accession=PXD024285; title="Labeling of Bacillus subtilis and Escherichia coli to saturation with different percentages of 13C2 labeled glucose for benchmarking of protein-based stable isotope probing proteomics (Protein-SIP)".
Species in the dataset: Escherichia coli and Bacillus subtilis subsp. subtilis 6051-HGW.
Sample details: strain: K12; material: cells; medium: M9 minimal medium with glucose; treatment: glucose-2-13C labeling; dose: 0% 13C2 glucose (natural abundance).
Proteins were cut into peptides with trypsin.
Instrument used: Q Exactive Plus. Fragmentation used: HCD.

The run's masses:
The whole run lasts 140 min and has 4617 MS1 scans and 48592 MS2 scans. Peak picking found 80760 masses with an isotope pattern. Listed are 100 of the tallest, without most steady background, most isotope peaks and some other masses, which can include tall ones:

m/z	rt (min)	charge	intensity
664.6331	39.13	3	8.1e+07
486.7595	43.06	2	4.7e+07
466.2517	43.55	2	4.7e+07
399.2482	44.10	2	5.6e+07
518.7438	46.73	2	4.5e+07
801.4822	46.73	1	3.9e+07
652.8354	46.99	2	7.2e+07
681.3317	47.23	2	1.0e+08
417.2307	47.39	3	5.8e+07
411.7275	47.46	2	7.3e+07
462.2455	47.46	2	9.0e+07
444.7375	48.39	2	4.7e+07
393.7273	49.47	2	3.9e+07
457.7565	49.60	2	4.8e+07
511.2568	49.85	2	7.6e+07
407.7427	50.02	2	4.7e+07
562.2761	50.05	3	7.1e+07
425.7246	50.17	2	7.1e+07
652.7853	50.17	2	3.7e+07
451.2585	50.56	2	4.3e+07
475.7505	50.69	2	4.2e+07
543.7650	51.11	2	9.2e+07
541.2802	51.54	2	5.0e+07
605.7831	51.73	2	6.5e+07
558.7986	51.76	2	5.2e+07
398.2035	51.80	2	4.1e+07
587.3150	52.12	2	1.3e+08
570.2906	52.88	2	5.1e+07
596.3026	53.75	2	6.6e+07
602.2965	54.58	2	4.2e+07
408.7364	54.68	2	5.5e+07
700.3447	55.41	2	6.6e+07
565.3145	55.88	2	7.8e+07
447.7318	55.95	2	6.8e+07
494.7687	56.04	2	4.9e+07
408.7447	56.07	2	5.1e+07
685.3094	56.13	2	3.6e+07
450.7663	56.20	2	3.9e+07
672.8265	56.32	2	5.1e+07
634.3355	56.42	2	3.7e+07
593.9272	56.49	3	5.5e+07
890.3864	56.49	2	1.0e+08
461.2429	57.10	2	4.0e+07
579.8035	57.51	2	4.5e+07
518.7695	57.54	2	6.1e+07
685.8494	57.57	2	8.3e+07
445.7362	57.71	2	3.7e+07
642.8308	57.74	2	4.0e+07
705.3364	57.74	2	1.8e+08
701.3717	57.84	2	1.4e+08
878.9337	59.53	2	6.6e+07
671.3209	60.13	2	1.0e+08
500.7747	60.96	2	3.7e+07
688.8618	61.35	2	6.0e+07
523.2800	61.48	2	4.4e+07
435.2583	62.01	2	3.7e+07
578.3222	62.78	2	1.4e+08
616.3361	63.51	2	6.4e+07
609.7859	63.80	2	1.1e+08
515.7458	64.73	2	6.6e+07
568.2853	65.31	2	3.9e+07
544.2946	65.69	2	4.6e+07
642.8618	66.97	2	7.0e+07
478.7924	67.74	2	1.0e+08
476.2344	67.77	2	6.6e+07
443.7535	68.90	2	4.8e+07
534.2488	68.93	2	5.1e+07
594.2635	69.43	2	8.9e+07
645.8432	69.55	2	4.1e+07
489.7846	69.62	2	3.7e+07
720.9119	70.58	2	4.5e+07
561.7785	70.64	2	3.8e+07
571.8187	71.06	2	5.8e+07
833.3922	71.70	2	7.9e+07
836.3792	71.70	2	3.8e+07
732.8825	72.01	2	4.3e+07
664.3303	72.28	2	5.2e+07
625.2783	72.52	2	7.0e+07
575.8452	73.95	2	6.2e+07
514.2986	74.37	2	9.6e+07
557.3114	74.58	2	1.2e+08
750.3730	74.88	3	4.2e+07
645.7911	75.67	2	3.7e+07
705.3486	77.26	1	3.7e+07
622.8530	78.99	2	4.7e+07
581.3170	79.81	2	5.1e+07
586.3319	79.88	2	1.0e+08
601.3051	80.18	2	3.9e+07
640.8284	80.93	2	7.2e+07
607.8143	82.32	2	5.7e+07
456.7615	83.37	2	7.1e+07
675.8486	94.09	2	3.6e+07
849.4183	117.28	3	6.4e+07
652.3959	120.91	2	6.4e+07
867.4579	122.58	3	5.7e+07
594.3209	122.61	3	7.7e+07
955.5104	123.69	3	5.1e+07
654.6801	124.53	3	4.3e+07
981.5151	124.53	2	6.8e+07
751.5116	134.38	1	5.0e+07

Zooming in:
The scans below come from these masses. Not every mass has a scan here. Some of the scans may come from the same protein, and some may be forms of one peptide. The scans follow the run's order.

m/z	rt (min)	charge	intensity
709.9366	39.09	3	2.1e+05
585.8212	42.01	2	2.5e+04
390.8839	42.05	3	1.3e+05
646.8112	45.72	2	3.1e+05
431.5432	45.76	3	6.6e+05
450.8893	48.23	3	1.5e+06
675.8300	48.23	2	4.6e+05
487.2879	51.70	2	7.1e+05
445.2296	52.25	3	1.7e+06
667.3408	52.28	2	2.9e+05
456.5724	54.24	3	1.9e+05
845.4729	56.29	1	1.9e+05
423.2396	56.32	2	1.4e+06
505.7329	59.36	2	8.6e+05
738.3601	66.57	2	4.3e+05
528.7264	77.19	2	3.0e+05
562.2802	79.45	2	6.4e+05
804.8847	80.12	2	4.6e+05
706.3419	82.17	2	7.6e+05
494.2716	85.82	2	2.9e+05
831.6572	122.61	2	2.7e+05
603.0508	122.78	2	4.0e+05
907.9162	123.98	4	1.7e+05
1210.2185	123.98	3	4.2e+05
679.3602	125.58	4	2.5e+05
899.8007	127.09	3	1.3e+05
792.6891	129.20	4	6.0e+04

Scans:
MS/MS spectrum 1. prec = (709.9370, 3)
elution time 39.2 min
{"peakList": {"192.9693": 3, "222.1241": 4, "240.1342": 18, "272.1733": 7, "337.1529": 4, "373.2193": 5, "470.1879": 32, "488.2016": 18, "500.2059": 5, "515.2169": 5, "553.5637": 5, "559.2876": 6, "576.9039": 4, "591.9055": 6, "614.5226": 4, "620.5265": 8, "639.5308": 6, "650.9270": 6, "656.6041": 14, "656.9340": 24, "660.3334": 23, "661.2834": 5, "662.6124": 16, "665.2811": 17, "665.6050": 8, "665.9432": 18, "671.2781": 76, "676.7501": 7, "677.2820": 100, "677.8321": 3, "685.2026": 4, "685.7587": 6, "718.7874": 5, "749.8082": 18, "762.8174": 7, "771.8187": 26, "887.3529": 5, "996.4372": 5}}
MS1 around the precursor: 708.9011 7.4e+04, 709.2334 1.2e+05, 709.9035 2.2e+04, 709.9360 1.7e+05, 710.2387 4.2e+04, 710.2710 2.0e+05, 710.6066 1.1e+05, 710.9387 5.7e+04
Peak assignments: no ion series assigned
Potential peptides: no reliable match

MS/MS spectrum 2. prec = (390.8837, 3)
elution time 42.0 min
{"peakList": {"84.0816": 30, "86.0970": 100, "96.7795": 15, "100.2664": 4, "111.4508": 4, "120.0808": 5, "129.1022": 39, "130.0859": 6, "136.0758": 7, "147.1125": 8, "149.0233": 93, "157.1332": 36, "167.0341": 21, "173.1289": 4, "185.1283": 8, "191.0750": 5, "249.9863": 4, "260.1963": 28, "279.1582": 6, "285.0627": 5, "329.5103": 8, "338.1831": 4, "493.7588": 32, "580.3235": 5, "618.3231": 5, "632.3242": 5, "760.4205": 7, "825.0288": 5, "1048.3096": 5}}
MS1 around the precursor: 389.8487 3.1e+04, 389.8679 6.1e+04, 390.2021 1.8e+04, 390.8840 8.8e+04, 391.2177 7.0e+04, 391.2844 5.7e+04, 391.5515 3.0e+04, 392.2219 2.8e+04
Peak assignments:
147.1125 y1 +K
260.1963 y2 +L
632.3242 y5 +EQD
760.4205 y6 +K
493.7588 y8²⁺ +PE
329.5103 y8³⁺
185.1283 b2 +IA
129.1022 y1-H2O
130.0859 y1-NH3
157.1332 a2
84.0816 imm K-NH3
86.0970 imm L/I
Potential peptides:
1. IAPEKEQDLK, probability 99%
From: Cell death peptidase (lit, P11072)

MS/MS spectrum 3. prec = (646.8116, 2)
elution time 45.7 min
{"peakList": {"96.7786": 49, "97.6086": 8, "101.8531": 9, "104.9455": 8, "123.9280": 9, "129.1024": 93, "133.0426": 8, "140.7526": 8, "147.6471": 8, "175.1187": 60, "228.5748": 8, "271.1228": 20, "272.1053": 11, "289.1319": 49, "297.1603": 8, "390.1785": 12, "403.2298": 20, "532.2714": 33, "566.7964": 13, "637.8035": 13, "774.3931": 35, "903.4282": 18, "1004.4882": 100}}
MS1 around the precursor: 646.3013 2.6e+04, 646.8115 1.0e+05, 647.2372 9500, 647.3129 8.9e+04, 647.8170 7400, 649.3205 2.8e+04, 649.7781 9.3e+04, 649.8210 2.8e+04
Peak assignments:
175.1187 y1 +R
403.2298 y3 +VE
774.3931 y6 +EEI
903.4282 y7 +E
1004.4882 y8 +T
566.7964 y9²⁺ +K
289.1319 b2 +C(cam)K
390.1785 b3 +T
271.1228 b2-H2O
272.1053 b2-NH3
133.0426 a1
637.8035 precursor-H2O²⁺
Potential peptides:
1. C(cam)KTEEEIVER, probability 99%
From: Bifunctional protein HldE (hldE, Q7AAQ7)

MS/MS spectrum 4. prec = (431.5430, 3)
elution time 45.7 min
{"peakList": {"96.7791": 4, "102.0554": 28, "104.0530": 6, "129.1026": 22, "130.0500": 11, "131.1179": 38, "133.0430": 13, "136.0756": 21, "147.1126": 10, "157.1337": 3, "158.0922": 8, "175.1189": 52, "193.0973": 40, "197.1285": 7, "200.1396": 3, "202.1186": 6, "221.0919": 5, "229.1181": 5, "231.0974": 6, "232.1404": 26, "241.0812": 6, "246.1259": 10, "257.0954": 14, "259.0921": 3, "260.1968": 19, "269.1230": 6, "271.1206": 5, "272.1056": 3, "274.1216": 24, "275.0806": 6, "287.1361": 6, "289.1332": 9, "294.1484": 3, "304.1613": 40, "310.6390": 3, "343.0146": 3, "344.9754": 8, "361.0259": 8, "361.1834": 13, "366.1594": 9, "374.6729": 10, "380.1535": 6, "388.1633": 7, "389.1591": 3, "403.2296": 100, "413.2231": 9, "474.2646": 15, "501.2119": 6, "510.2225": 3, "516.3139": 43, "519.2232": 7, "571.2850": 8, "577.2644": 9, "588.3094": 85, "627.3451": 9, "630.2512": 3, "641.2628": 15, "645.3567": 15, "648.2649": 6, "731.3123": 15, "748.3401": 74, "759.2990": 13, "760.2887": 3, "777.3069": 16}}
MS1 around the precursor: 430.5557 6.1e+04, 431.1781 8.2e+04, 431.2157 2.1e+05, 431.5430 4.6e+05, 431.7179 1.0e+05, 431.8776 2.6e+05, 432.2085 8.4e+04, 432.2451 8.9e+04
The same neutral mass as scan 3, in a different charge state and at about the same time. Recurring here: that scan's b2, y1 and y3.
Peak assignments:
175.1189 y1 +R
304.1613 y2 +E
403.2296 y3 +V
202.1186 y3²⁺
516.3139 y4 +I
645.3567 y5 +E
289.1332 b2 +C(cam)K
519.2232 b4 +TE
648.2649 b5 +E
777.3069 b6 +E
389.1591 b6²⁺
158.0922 y1-NH3
287.1361 y2-NH3
627.3451 y5-H2O
271.1206 b2-H2O
272.1056 b2-NH3
501.2119 b4-H2O
630.2512 b5-H2O
759.2990 b6-H2O
760.2887 b6-NH3
380.1535 b6-H2O²⁺
133.0430 a1
102.0554 imm E
Potential peptides:
1. C(cam)KTEEEIVER, probability 98%
From: Bifunctional protein HldE (hldE, Q7AAQ7)

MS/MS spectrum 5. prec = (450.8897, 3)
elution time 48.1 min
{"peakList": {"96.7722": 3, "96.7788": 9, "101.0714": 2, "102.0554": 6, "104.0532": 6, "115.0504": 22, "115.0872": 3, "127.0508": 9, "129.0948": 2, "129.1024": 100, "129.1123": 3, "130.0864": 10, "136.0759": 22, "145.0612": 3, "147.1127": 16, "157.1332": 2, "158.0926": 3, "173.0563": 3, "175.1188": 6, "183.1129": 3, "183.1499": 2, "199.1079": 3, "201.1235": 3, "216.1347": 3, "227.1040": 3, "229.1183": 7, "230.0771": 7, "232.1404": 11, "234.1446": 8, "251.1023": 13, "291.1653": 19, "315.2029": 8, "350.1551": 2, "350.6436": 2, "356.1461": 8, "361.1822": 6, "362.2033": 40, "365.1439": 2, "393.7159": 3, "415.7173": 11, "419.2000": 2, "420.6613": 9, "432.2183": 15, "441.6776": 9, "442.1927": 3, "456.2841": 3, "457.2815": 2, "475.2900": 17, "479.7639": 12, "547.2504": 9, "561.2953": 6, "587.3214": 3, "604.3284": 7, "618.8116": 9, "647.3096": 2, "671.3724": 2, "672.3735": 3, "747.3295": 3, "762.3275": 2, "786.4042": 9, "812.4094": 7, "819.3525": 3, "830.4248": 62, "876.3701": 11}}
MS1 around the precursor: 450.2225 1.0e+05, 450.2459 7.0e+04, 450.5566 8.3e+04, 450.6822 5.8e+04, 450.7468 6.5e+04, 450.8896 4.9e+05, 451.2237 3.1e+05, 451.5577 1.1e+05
Peak assignments:
147.1127 y1 +K
234.1446 y2 +S
291.1653 y3 +G
362.2033 y4 +A
475.2900 y5 +I
604.3284 y6 +E
830.4248 y8 +PE
415.7173 y8²⁺
479.7639 y9²⁺ +K
561.2953 y10²⁺ +Y
618.8116 y11²⁺ +D
115.0504 b2 +GG
230.0771 b3 +D
747.3295 b7
876.3701 b8 +E
129.1024 y1-H2O
130.0864 y1-NH3
216.1347 y2-H2O
457.2815 y5-H2O
812.4094 y8-H2O
127.0508 GS-H2O internal
145.0612 GS internal
173.0563 GD internal
199.1079 PE-CO internal
227.1040 PE internal
356.1461 PEE internal
102.0554 imm E
136.0759 imm Y
Potential peptides:
1. GGDYKPEEIAGSK, probability 99%
From: Bifunctional protein HldE (hldE, Q7AAQ7)
Likely interfering peptide: KVEVMNTDAEGR (3+, m/z 450.22): y1 175.1188, y2 232.1404, y3 361.1822, y4 432.2183, b4 456.2841, y5 547.2504, b5 587.3214

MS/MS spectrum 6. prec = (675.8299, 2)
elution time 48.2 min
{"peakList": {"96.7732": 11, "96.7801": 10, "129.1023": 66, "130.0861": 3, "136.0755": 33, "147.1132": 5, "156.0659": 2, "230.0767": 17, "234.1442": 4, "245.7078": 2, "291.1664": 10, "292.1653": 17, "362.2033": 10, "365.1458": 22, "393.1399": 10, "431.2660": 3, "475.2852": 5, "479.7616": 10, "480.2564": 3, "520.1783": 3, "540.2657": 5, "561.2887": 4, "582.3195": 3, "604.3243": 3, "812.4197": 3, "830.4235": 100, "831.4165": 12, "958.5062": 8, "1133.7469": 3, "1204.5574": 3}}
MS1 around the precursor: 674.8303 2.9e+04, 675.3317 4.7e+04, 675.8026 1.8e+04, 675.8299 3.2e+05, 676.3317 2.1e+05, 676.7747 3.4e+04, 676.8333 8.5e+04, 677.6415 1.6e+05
The same neutral mass as scan 5, in a different charge state and at about the same time. Shared peaks include that scan's y2, y3, y4, y5, y6, y8, y9²⁺ and y10²⁺.
Peak assignments:
147.1132 y1 +K
234.1442 y2 +S
291.1664 y3 +G
362.2033 y4 +A
475.2852 y5 +I
604.3243 y6 +E
830.4235 y8 +PE
958.5062 y9 +K
479.7616 y9²⁺
561.2887 y10²⁺ +Y
230.0767 b3 +GGD
393.1399 b4 +Y
1204.5574 b12
129.1023 y1-H2O
130.0861 y1-NH3
812.4197 y8-H2O
365.1458 a4
292.1653 YK internal
540.2657 PEEIA internal
136.0755 imm Y
Potential peptides:
1. GGDYKPEEIAGSK, probability 99%
From: Bifunctional protein HldE (hldE, Q7AAQ7)

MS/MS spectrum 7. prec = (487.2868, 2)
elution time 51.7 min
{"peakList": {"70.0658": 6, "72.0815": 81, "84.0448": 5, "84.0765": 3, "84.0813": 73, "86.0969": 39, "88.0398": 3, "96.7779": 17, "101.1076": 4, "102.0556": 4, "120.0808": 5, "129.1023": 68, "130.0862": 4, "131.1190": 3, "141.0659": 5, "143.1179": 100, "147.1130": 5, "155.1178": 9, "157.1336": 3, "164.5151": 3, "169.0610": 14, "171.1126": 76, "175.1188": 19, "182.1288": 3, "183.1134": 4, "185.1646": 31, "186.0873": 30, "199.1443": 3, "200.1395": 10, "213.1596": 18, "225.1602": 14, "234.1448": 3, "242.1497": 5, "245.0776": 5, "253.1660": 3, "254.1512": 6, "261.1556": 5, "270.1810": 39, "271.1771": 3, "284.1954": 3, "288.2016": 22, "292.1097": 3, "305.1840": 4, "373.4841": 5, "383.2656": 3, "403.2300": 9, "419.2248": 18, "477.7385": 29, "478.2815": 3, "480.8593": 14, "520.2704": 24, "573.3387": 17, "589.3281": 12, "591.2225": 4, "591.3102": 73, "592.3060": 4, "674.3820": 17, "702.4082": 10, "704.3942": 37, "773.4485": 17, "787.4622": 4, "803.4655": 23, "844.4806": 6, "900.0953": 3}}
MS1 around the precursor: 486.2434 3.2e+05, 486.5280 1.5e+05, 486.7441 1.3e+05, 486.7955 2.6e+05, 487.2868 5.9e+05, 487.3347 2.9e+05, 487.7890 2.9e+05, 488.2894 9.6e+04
Peak assignments:
147.1130 y1 +K
234.1448 y2 +S
305.1840 y3 +A
419.2248 y5 +GG
520.2704 y6 +T
591.3102 y7 +A
704.3942 y8 +L
803.4655 y9 +V
171.1126 b2 +AV
270.1810 b3 +V
383.2656 b4 +L
129.1023 y1-H2O
130.0862 y1-NH3
143.1179 a2
478.2815 precursor-H2O²⁺
185.1646 VL-CO internal
186.0873 GGA internal
199.1443 VV internal
213.1596 VL internal
284.1954 VLA internal
72.0815 imm V
84.0813 imm K-NH3
86.0969 imm L/I
101.1076 imm K
Potential peptides:
1. AVVLATGGASK, probability 99%
From: L-aspartate oxidase (nadB, P10902)

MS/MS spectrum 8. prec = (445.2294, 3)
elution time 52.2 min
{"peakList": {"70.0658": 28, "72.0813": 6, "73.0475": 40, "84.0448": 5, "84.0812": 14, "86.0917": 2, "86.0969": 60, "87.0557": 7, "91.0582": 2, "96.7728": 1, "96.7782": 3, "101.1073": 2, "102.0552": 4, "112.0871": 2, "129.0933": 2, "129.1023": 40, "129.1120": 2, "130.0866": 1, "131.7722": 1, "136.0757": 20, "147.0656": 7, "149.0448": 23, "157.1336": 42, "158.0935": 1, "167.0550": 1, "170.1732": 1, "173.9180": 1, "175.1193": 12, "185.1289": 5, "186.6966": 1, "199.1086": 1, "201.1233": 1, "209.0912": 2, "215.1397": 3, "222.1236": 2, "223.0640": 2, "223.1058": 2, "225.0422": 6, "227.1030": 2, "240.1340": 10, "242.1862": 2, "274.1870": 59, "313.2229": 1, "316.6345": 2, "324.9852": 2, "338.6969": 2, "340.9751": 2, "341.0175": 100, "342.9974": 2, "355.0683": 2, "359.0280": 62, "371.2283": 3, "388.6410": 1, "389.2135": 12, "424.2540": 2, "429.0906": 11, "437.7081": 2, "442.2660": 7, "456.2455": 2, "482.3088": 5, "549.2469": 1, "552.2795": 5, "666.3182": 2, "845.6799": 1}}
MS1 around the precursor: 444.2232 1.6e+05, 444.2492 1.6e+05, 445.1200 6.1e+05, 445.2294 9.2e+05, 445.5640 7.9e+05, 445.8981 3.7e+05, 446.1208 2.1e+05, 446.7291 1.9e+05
Peak assignments:
175.1193 y1 +R
274.1870 y2 +V
389.2135 y3 +D
552.2795 y4 +Y
666.3182 y5 +N
185.1289 b2 +AL
313.2229 b3 +K
442.2660 b4 +E
158.0935 y1-NH3
437.7081 y7-H2O²⁺
424.2540 b4-H2O
157.1336 a2
199.1086 EP-CO internal
209.0912 EP-H2O internal
227.1030 EP internal
242.1862 LK internal
371.2283 LKE internal
70.0658 imm P
72.0813 imm V
84.0448 imm E-H2O
84.0812 imm K-NH3
86.0969 imm L/I
87.0557 imm N
101.1073 imm K
102.0552 imm E
112.0871 imm R-NH3
129.1120 imm R
136.0757 imm Y
Potential peptides:
1. ALKEPENYDVR, probability 99%
From: NADPH-dependent aldehyde reductase YqhD (yqhD, Q46856)

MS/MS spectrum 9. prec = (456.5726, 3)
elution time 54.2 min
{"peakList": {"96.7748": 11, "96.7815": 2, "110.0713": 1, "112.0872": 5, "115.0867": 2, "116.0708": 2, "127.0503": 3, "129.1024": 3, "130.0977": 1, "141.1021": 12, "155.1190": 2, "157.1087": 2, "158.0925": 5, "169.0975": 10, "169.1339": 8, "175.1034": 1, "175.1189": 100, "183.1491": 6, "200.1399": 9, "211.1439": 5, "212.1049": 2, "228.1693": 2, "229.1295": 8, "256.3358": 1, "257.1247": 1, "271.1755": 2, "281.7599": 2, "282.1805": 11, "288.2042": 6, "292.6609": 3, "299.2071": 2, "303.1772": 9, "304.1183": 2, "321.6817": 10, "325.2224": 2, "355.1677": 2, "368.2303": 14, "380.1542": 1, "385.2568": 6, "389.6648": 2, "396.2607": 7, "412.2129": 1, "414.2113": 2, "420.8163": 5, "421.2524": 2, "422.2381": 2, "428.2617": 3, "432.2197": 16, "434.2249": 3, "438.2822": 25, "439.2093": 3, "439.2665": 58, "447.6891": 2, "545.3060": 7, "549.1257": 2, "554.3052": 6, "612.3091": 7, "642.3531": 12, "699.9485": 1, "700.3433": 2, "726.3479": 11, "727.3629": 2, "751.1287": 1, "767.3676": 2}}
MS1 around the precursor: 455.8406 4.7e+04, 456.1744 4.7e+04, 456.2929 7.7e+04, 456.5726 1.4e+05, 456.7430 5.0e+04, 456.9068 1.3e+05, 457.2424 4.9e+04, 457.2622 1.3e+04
Peak assignments:
175.1189 y1 +R
303.1772 y2 +Q
432.2197 y3 +E
545.3060 y4 +L
642.3531 y5 +P
321.6817 y5²⁺
257.1247 b5²⁺
612.3091 b6 +V
726.3479 b7 +N
157.1087 y1-H2O
158.0925 y1-NH3
414.2113 y3-H2O
355.1677 b7-NH3²⁺
183.1491 PL-CO internal
211.1439 PL internal
212.1049 NP internal
112.0872 imm R-NH3
Potential peptides:
1. GDSRPVNPLEQR, probability 99%
From: Bifunctional protein HldE (hldE, Q7AAQ7)

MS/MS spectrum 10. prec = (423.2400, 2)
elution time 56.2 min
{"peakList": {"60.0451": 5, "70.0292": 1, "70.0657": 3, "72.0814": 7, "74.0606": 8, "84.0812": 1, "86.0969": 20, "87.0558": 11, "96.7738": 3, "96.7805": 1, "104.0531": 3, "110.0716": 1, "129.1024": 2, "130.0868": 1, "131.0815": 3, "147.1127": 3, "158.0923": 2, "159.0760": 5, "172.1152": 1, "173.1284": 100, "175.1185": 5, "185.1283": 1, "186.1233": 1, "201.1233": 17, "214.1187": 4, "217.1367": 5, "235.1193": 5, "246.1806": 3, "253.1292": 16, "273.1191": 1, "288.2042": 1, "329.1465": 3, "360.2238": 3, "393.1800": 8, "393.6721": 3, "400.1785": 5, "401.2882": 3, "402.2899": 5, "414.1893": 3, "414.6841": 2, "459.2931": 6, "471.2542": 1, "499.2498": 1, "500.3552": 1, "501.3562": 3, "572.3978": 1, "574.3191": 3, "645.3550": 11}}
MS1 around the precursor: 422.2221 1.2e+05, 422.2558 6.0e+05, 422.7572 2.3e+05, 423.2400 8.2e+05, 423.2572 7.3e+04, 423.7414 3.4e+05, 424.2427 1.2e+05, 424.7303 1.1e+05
Peak assignments:
147.1127 y1 +K
246.1806 y2 +V
360.2238 y3 +N
459.2931 y4 +V
574.3191 y5 +D
645.3550 y6 +A
201.1233 b2 +SL
129.1024 y1-H2O
130.0868 y1-NH3
60.0451 a1
173.1284 a2
185.1283 LA internal
186.1233 VN-CO internal
214.1187 VN internal
329.1465 DVN internal
72.0814 imm V
84.0812 imm K-NH3
86.0969 imm L/I
87.0558 imm N
Potential peptides:
1. SLADVNVK, probability 99%
From: Bifunctional protein HldE (hldE, Q7AAQ7)

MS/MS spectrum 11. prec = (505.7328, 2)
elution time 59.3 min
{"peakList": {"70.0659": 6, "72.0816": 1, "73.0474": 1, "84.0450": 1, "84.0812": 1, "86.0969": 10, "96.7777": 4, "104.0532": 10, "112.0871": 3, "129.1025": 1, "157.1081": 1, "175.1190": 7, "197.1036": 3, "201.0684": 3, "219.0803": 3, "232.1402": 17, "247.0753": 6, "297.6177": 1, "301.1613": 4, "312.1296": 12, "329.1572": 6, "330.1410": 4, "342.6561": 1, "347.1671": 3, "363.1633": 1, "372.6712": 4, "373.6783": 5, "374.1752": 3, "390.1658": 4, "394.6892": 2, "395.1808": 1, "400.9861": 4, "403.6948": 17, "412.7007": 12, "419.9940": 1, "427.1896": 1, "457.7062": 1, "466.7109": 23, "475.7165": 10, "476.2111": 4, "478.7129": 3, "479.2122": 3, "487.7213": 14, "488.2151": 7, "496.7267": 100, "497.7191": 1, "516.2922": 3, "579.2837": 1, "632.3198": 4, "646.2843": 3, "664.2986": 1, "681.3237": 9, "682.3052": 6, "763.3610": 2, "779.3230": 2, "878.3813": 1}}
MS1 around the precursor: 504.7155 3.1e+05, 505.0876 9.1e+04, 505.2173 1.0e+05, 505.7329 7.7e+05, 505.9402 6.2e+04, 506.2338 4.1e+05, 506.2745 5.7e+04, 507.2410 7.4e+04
Peak assignments:
175.1190 y1 +R
232.1402 y2 +G
779.3230 b6
157.1081 y1-H2O
496.7267 precursor-H2O²⁺
86.0969 imm L/I
104.0532 imm M
112.0871 imm R-NH3
Potential peptides:
1. LLNM(ox)MC(cam)GR, probability 60%
2. LLNMM(ox)C(cam)GR, probability 20%
3. another sequence or form, probability 20%
From: Probable L,D-transpeptidase YcbB (ycbB, P22525), if the peptide is right

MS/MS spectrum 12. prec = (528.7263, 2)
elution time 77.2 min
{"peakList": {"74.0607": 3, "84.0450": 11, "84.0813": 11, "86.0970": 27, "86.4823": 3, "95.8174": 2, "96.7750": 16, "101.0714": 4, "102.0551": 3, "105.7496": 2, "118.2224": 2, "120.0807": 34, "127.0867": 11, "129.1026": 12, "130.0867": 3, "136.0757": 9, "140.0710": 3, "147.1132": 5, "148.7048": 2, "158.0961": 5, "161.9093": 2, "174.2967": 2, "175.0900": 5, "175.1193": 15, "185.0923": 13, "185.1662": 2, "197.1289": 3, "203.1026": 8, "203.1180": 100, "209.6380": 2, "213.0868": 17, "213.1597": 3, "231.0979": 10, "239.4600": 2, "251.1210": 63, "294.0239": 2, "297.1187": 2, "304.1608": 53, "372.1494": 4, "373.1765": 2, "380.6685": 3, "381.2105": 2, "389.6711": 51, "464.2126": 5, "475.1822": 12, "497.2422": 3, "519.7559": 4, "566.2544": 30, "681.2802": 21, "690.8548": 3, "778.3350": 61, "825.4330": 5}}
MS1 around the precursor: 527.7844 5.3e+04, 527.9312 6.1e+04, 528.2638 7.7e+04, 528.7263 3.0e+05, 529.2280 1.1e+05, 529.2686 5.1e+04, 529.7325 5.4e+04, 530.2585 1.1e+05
Peak assignments:
175.1193 y1 +R
304.1608 y2 +E
566.2544 y4 +FD
681.2802 y5 +D
778.3350 y6 +P
389.6711 y6²⁺
380.6685 y6-H2O²⁺
251.1210 a2
185.0923 PD-CO internal
213.0868 PD internal
475.1822 PDFD internal
84.0450 imm E-H2O
102.0551 imm E
120.0807 imm F
Potential peptides:
1. FMPDFDER, probability 99%
From: L-aspartate oxidase (nadB, P10902)

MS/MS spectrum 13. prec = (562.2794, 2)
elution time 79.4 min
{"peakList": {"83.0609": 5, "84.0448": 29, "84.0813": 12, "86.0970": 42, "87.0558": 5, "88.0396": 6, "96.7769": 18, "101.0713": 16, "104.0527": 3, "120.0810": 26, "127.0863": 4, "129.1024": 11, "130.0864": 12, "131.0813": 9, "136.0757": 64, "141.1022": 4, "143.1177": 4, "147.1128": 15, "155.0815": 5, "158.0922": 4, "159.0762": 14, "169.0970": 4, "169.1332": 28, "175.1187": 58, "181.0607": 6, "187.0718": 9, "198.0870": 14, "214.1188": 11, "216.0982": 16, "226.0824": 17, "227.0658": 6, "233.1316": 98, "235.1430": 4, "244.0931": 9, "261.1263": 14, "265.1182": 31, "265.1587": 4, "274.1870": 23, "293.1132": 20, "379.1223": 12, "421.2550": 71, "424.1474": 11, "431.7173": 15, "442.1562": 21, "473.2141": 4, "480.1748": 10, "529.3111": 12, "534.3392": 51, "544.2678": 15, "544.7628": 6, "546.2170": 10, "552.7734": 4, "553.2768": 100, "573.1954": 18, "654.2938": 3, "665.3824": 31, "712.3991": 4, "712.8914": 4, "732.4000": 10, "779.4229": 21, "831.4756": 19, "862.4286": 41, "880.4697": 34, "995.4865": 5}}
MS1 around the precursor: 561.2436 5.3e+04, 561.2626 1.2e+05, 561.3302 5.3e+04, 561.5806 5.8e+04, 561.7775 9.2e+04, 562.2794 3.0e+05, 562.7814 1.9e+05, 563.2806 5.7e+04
Peak assignments:
175.1187 y1 +R
274.1870 y2 +V
421.2550 y3 +F
534.3392 y4 +L
665.3824 y5 +M
779.4229 y6 +N
880.4697 y7 +T
244.0931 b2 +QD
158.0922 y1-NH3
226.0824 b2-H2O
227.0658 b2-NH3
442.1562 b4-NH3
573.1954 b5-NH3
101.0713 a1
216.0982 a2
553.2768 precursor-H2O²⁺
84.0448 imm Q-NH3
86.0970 imm L/I
87.0558 imm N
88.0396 imm D
104.0527 imm M
120.0810 imm F
Potential peptides:
1. QDTNMLFVR, probability 99%
From: Low specificity L-threonine aldolase (ltaE, P58319)

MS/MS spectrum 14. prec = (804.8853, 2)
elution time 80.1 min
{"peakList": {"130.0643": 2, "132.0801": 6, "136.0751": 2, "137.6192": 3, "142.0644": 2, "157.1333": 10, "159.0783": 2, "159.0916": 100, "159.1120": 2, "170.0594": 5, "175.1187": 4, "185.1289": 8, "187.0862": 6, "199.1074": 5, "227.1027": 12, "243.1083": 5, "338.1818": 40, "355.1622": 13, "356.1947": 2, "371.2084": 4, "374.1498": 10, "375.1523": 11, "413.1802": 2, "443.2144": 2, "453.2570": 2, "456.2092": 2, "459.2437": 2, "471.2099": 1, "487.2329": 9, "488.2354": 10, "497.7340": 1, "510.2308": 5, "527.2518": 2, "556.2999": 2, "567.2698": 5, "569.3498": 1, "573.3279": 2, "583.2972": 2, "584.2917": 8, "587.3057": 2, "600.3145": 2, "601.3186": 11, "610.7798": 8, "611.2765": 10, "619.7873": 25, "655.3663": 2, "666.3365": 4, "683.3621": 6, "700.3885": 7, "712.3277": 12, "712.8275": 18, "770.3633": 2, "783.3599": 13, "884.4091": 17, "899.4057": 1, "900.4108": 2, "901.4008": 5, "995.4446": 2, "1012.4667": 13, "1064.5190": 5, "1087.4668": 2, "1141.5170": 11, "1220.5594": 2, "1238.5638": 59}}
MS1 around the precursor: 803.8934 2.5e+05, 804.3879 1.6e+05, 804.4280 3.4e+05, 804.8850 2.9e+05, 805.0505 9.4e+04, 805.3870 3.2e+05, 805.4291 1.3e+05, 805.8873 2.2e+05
Peak assignments:
175.1187 y1 +R
338.1818 y2 +Y
510.2308 y4 +GD
611.2765 y5 +T
712.3277 y6 +T
783.3599 y7 +A
884.4091 y8 +T
1012.4667 y9 +Q
1141.5170 y10 +E
1238.5638 y11 +P
619.7873 y11²⁺
712.8275 y12²⁺ +W
185.1289 b2 +AL
371.2084 b3 +W
995.4446 y9-NH3
497.7340 y9-H2O²⁺
1220.5594 y11-H2O
610.7798 y11-H2O²⁺
157.1333 a2
199.1074 PE-CO internal
227.1027 PE internal
355.1622 PEQ internal
375.1523 TTGD internal
413.1802 WPE internal
456.2092 PEQT internal
136.0751 imm Y
159.0916 imm W
Potential peptides:
1. ALWPEQTATTGDYR, probability 99%
From: 5-hydroxyisourate hydrolase (hiuH, Q8XB75)

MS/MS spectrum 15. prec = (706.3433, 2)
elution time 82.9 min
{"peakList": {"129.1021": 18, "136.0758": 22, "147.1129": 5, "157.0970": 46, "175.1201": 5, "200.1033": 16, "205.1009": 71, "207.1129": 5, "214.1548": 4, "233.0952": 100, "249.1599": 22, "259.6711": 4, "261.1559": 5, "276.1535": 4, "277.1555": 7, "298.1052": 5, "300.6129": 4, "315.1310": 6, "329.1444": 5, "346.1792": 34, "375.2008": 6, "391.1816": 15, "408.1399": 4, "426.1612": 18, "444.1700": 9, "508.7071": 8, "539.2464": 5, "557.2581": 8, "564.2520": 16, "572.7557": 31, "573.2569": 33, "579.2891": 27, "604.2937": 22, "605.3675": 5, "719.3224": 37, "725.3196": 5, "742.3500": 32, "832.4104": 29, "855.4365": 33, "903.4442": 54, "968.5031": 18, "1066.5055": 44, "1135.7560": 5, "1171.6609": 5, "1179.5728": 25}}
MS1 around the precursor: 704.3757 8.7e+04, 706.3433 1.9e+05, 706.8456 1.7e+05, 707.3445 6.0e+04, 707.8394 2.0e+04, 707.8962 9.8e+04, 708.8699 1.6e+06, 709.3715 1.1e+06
Peak assignments:
147.1129 y1 +K
261.1559 y2 +N
375.2008 y3 +N
579.2891 y5 +GF
742.3500 y6 +Y
855.4365 y7 +L
444.1700 b4
557.2581 b5 +L
129.1021 y1-H2O
725.3196 y6-NH3
298.1052 b3-H2O
426.1612 b4-H2O
539.2464 b5-H2O
315.1310 DAQ internal
136.0758 imm Y
Potential peptides:
1. EDAQLLYGFNNK, probability 99%
From: Holliday junction branch migration complex subunit RuvA (ruvA, P0A811)

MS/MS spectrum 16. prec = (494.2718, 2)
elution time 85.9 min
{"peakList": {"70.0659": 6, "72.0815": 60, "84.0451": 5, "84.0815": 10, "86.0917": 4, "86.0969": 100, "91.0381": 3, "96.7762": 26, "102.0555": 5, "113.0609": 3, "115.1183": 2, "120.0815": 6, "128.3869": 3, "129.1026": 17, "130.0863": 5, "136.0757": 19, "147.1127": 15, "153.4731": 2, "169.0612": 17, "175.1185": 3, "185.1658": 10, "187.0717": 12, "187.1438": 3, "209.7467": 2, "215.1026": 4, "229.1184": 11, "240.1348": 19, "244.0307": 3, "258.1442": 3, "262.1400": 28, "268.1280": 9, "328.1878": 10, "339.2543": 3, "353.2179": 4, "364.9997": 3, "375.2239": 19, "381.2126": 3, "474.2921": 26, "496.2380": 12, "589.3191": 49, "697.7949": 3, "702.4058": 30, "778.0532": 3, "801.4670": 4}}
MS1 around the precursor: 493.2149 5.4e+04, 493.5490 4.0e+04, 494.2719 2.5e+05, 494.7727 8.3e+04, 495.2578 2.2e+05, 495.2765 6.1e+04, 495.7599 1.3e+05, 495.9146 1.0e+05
Peak assignments:
147.1127 y1 +K
262.1400 y2 +D
375.2239 y3 +I
474.2921 y4 +V
589.3191 y5 +D
702.4058 y6 +L
801.4670 y7 +V
187.0717 b2 +EG
129.1026 y1-H2O
130.0863 y1-NH3
169.0612 b2-H2O
268.1280 b3-H2O
381.2126 b4-H2O
496.2380 b5-H2O
102.0555 a1
258.1442 a3
215.1026 DV internal
229.1184 LD internal
328.1878 VLD internal
72.0815 imm V
84.0451 imm E-H2O
84.0815 imm K-NH3
86.0969 imm L/I
Potential peptides:
1. EGVLDVIDK, probability 99%
From: 5-amino-6-(5-phospho-D-ribitylamino)uracil phosphatase YbjI (ybjI, P75809)

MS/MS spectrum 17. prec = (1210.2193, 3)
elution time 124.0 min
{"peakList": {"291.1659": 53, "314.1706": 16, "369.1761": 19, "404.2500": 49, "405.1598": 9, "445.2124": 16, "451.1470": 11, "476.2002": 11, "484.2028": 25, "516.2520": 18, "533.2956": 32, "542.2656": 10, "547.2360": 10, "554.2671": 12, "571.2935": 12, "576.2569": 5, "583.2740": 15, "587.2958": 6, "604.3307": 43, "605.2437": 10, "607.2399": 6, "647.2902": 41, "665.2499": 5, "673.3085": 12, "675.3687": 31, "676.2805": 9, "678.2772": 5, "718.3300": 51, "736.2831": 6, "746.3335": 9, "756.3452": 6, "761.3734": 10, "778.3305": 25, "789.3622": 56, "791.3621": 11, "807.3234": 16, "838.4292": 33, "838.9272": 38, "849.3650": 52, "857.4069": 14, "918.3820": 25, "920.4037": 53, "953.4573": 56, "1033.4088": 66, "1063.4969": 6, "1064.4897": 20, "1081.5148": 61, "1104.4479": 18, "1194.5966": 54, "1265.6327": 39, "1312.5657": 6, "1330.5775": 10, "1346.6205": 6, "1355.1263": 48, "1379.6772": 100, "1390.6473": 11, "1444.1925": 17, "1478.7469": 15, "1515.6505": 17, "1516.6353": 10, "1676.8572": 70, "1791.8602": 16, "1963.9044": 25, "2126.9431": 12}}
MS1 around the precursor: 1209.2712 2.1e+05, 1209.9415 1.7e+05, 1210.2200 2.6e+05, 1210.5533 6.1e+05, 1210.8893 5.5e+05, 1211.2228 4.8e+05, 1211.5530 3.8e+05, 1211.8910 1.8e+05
Peak assignments:
291.1659 y3 +SGK
404.2500 y4 +L
533.2956 y5 +E
604.3307 y6 +A
675.3687 y7 +A
838.4292 y8 +Y
953.4573 y9 +D
1081.5148 y10 +Q
1194.5966 y11 +L
1265.6327 y12 +A
1379.6772 y13 +N
1478.7469 y14 +V
1676.8572 y16 +PT
838.9272 y16²⁺
1791.8602 y17 +D
1963.9044 y19 +GD
1355.1263 y26²⁺
1390.6473 y27²⁺ +A
445.2124 b4
516.2520 b5 +A
647.2902 b6 +M
778.3305 b7 +M
849.3650 b8 +A
920.4037 b9 +A
587.2958 y6-NH3
1063.4969 y10-H2O
1064.4897 y10-NH3
1346.6205 y26-NH3²⁺
314.1706 LEA internal
369.1761 PVGD internal
405.1598 AMMA internal
451.1470 YGDD internal
484.2028 PVGDD internal
583.2740 PVGDDV internal
Potential peptides:
1. AMLEAMMAAPVGDDVYGDDPTVNALQDYAAELSGK, probability 99%
From: Low specificity L-threonine aldolase (ltaE, P58319)

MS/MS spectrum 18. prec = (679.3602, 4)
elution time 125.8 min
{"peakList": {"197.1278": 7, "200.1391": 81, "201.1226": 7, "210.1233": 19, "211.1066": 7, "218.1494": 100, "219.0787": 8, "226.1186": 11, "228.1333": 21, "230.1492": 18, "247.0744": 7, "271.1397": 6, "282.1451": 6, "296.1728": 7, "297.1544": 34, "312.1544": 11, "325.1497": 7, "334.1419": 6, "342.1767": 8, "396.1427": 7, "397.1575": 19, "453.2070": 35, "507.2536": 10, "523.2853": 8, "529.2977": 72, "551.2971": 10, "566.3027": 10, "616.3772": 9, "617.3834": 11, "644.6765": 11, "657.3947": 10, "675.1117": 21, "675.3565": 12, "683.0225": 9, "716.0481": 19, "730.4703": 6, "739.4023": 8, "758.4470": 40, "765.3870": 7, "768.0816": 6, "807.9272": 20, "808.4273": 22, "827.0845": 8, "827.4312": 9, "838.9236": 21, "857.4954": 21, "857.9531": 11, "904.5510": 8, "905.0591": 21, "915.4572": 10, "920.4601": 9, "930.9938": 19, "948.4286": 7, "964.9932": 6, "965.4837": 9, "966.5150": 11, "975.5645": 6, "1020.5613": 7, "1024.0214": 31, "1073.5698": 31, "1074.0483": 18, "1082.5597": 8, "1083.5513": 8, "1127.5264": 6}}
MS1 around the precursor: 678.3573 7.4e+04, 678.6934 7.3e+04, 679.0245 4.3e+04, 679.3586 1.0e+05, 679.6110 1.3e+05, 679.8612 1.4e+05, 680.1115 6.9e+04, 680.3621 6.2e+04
Peak assignments:
218.1494 y2 +AK
529.2977 y5 +PVD
657.3947 y6 +K
758.4470 y7 +T
857.4954 y8 +V
1020.5613 y9 +Y
739.4023 y13²⁺
807.9272 y14²⁺ +H
930.9938 y16²⁺ +FV
966.5150 y17²⁺ +A
644.6765 y17³⁺
1024.0214 y18²⁺ +D
683.0225 y18³⁺
1073.5698 y19²⁺ +V
716.0481 y19³⁺
768.0816 y21³⁺ +GV
228.1333 b2 +QV
201.1226 y2-NH3
566.3027 y10-NH3²⁺
210.1233 b2-H2O
211.1066 b2-NH3
282.1451 b3-NH3
453.2070 b5-NH3
551.2971 b6-H2O
765.3870 b8-H2O
1082.5597 b11-H2O
1083.5513 b11-NH3
838.9236 b16-H2O²⁺
920.4601 b17-H2O²⁺
200.1391 a2
675.1117 precursor-NH3⁴⁺
197.1278 PV internal
230.1492 TK internal
271.1397 NGV internal
312.1544 PVD internal
334.1419 DAF internal
342.1767 VANG internal
675.3565 precursor-NH3⁴⁺ 13C
808.4273 y14²⁺ 13C
Potential peptides:
1. QVANGVVDAFVHTVEQYVTKPVDAK, probability 99%
From: NADPH-dependent aldehyde reductase YqhD (yqhD, Q46856)

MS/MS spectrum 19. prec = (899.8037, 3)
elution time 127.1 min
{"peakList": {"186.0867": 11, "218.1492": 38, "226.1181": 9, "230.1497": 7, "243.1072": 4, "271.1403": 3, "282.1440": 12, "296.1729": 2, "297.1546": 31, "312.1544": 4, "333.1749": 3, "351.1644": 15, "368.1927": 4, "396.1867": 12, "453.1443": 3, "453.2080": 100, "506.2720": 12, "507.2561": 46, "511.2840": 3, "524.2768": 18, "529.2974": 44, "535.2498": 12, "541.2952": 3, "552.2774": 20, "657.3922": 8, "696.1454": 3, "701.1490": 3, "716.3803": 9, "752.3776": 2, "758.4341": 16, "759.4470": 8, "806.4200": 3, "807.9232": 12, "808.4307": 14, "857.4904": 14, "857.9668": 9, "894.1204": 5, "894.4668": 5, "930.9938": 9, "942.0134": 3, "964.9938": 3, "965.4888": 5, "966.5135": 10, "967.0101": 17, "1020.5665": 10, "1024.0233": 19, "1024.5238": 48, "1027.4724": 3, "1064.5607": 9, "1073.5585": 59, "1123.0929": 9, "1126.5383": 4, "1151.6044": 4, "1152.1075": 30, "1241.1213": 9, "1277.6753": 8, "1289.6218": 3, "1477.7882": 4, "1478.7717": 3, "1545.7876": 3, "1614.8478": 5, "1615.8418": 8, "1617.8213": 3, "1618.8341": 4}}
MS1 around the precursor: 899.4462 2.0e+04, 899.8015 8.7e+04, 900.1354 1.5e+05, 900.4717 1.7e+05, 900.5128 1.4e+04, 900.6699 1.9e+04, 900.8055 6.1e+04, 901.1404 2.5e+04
Compared with scan 18, this peptide measures about 17.02 Da lighter. The peaks in common include scan 18's y6, y7, y9, y14²⁺, y16²⁺, y17²⁺, y18²⁺ and y19²⁺.
Peak assignments:
218.1492 y2 +AK
333.1749 y3 +D
529.2974 y5 +PV
657.3922 y6 +K
758.4341 y7 +T
1020.5665 y9 +YV
1277.6753 y11 +EQ
1477.7882 y13 +TV
1614.8478 y14 +H
807.9232 y14²⁺
930.9938 y16²⁺ +FV
966.5135 y17²⁺ +A
1024.0233 y18²⁺ +D
1073.5585 y19²⁺ +V
1123.0929 y20²⁺ +V
1151.6044 y21²⁺ +G
282.1440 b3 +(pyro)-QVA
396.1867 b4 +N
453.2080 b5 +G
552.2774 b6 +V
511.2840 y5-H2O
1064.5607 y19-H2O²⁺
535.2498 b6-NH3
368.1927 a4
894.1204 precursor-NH3³⁺
186.0867 AN internal
230.1497 TK internal
243.1072 ANG internal
271.1403 NGV internal
312.1544 PVD internal
808.4307 y14²⁺ 13C
967.0101 y17²⁺ 13C
1615.8418 y14 13C
Potential peptides:
1. (pyro)-QVANGVVDAFVHTVEQYVTKPVDAK, probability 99%
From: NADPH-dependent aldehyde reductase YqhD (yqhD, Q46856)

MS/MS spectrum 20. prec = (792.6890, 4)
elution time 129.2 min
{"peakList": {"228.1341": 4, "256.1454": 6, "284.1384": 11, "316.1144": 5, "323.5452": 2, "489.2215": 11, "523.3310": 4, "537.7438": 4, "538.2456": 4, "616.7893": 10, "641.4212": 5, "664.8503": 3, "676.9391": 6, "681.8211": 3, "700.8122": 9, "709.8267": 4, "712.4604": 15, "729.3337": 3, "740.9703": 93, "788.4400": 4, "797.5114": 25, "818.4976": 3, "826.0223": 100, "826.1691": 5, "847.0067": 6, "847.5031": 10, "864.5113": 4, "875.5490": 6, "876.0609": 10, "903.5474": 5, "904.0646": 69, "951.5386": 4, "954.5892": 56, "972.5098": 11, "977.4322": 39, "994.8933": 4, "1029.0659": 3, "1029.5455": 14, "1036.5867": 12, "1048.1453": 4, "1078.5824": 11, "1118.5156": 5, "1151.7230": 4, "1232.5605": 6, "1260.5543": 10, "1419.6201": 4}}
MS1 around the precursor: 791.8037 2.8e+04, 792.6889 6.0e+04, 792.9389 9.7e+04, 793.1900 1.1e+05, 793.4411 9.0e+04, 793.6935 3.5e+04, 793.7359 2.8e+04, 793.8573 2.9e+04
Peak assignments:
641.4212 y12²⁺
676.9391 y13²⁺ +A
712.4604 y14²⁺ +A
740.9703 y15²⁺ +G
797.5114 y16²⁺ +I
826.0223 y17²⁺ +G
875.5490 y18²⁺ +V
904.0646 y19²⁺ +G
954.5892 y20²⁺ +T
951.5386 y27³⁺
316.1144 b3 +ADE
977.4322 b8
489.2215 b8²⁺
537.7438 b9²⁺ +P
1260.5543 b10 +W
709.8267 b12²⁺ +TG
1151.7230 y11-NH3
700.8122 b12-H2O²⁺
1232.5605 a10
788.4400 precursor-NH3⁴⁺
228.1341 GIG internal
256.1454 PW-CO internal
284.1384 PW internal
538.2456 b9²⁺ 13C
Potential peptides:
1. ADEYVRENPWTGVGIGAAIGVVLGVLLSRR, probability 90%
From: Uncharacterized protein YqjD (yqjD, P64583)

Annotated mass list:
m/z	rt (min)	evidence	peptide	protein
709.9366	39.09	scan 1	unknown	-
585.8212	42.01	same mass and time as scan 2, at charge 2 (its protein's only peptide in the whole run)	IAPEKEQDLK	lit (rests on one peptide)
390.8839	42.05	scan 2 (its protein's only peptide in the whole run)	IAPEKEQDLK	lit (rests on one peptide)
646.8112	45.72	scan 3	C(cam)KTEEEIVER	hldE
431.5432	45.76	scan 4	C(cam)KTEEEIVER	hldE
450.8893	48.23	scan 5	GGDYKPEEIAGSK	hldE
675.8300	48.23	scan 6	GGDYKPEEIAGSK	hldE
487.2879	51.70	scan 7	AVVLATGGASK	nadB
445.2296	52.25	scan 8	ALKEPENYDVR	yqhD
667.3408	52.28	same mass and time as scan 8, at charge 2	ALKEPENYDVR	yqhD
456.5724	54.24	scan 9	GDSRPVNPLEQR	hldE
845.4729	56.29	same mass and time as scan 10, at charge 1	SLADVNVK	hldE
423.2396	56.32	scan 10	SLADVNVK	hldE
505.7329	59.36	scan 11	LLNM(ox)MC(cam)GR (uncertain)	ycbB, if the peptide is right
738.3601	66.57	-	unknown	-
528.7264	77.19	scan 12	FMPDFDER	nadB
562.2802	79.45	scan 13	QDTNMLFVR	ltaE
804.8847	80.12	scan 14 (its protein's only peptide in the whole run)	ALWPEQTATTGDYR	hiuH (rests on one peptide)
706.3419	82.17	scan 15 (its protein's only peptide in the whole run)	EDAQLLYGFNNK	ruvA (rests on one peptide)
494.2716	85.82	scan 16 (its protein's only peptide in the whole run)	EGVLDVIDK	ybjI (rests on one peptide)
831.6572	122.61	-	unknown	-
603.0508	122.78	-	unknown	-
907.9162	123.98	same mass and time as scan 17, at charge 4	AMLEAMMAAPVGDDVYGDDPTVNALQDYAAELSGK	ltaE
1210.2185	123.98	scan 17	AMLEAMMAAPVGDDVYGDDPTVNALQDYAAELSGK	ltaE
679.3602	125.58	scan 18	QVANGVVDAFVHTVEQYVTKPVDAK	yqhD
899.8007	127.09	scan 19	(pyro)-QVANGVVDAFVHTVEQYVTKPVDAK	yqhD
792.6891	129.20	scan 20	ADEYVRENPWTGVGIGAAIGVVLGVLLSRR	yqjD

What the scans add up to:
- Scans 3, 4, 5, 6, 9 and 10: 4 peptides of Bifunctional protein HldE (hldE, Q7AAQ7). These scans cover residues 85-92, 206-215, 385-396 and 432-444 of its 477 residues.
- Scans 7 and 12: 2 peptides of L-aspartate oxidase (nadB, P10902). These scans cover residues 199-209 and 277-284 of its 540 residues.
- Scans 8, 18 and 19: 2 peptides of NADPH-dependent aldehyde reductase YqhD (yqhD, Q46856). These scans cover residues 187-211 and 231-241 of its 387 residues.
- Scans 13 and 17: 2 peptides of Low specificity L-threonine aldolase (ltaE, P58319). These scans cover residues 15-49 and 273-281 of its 333 residues.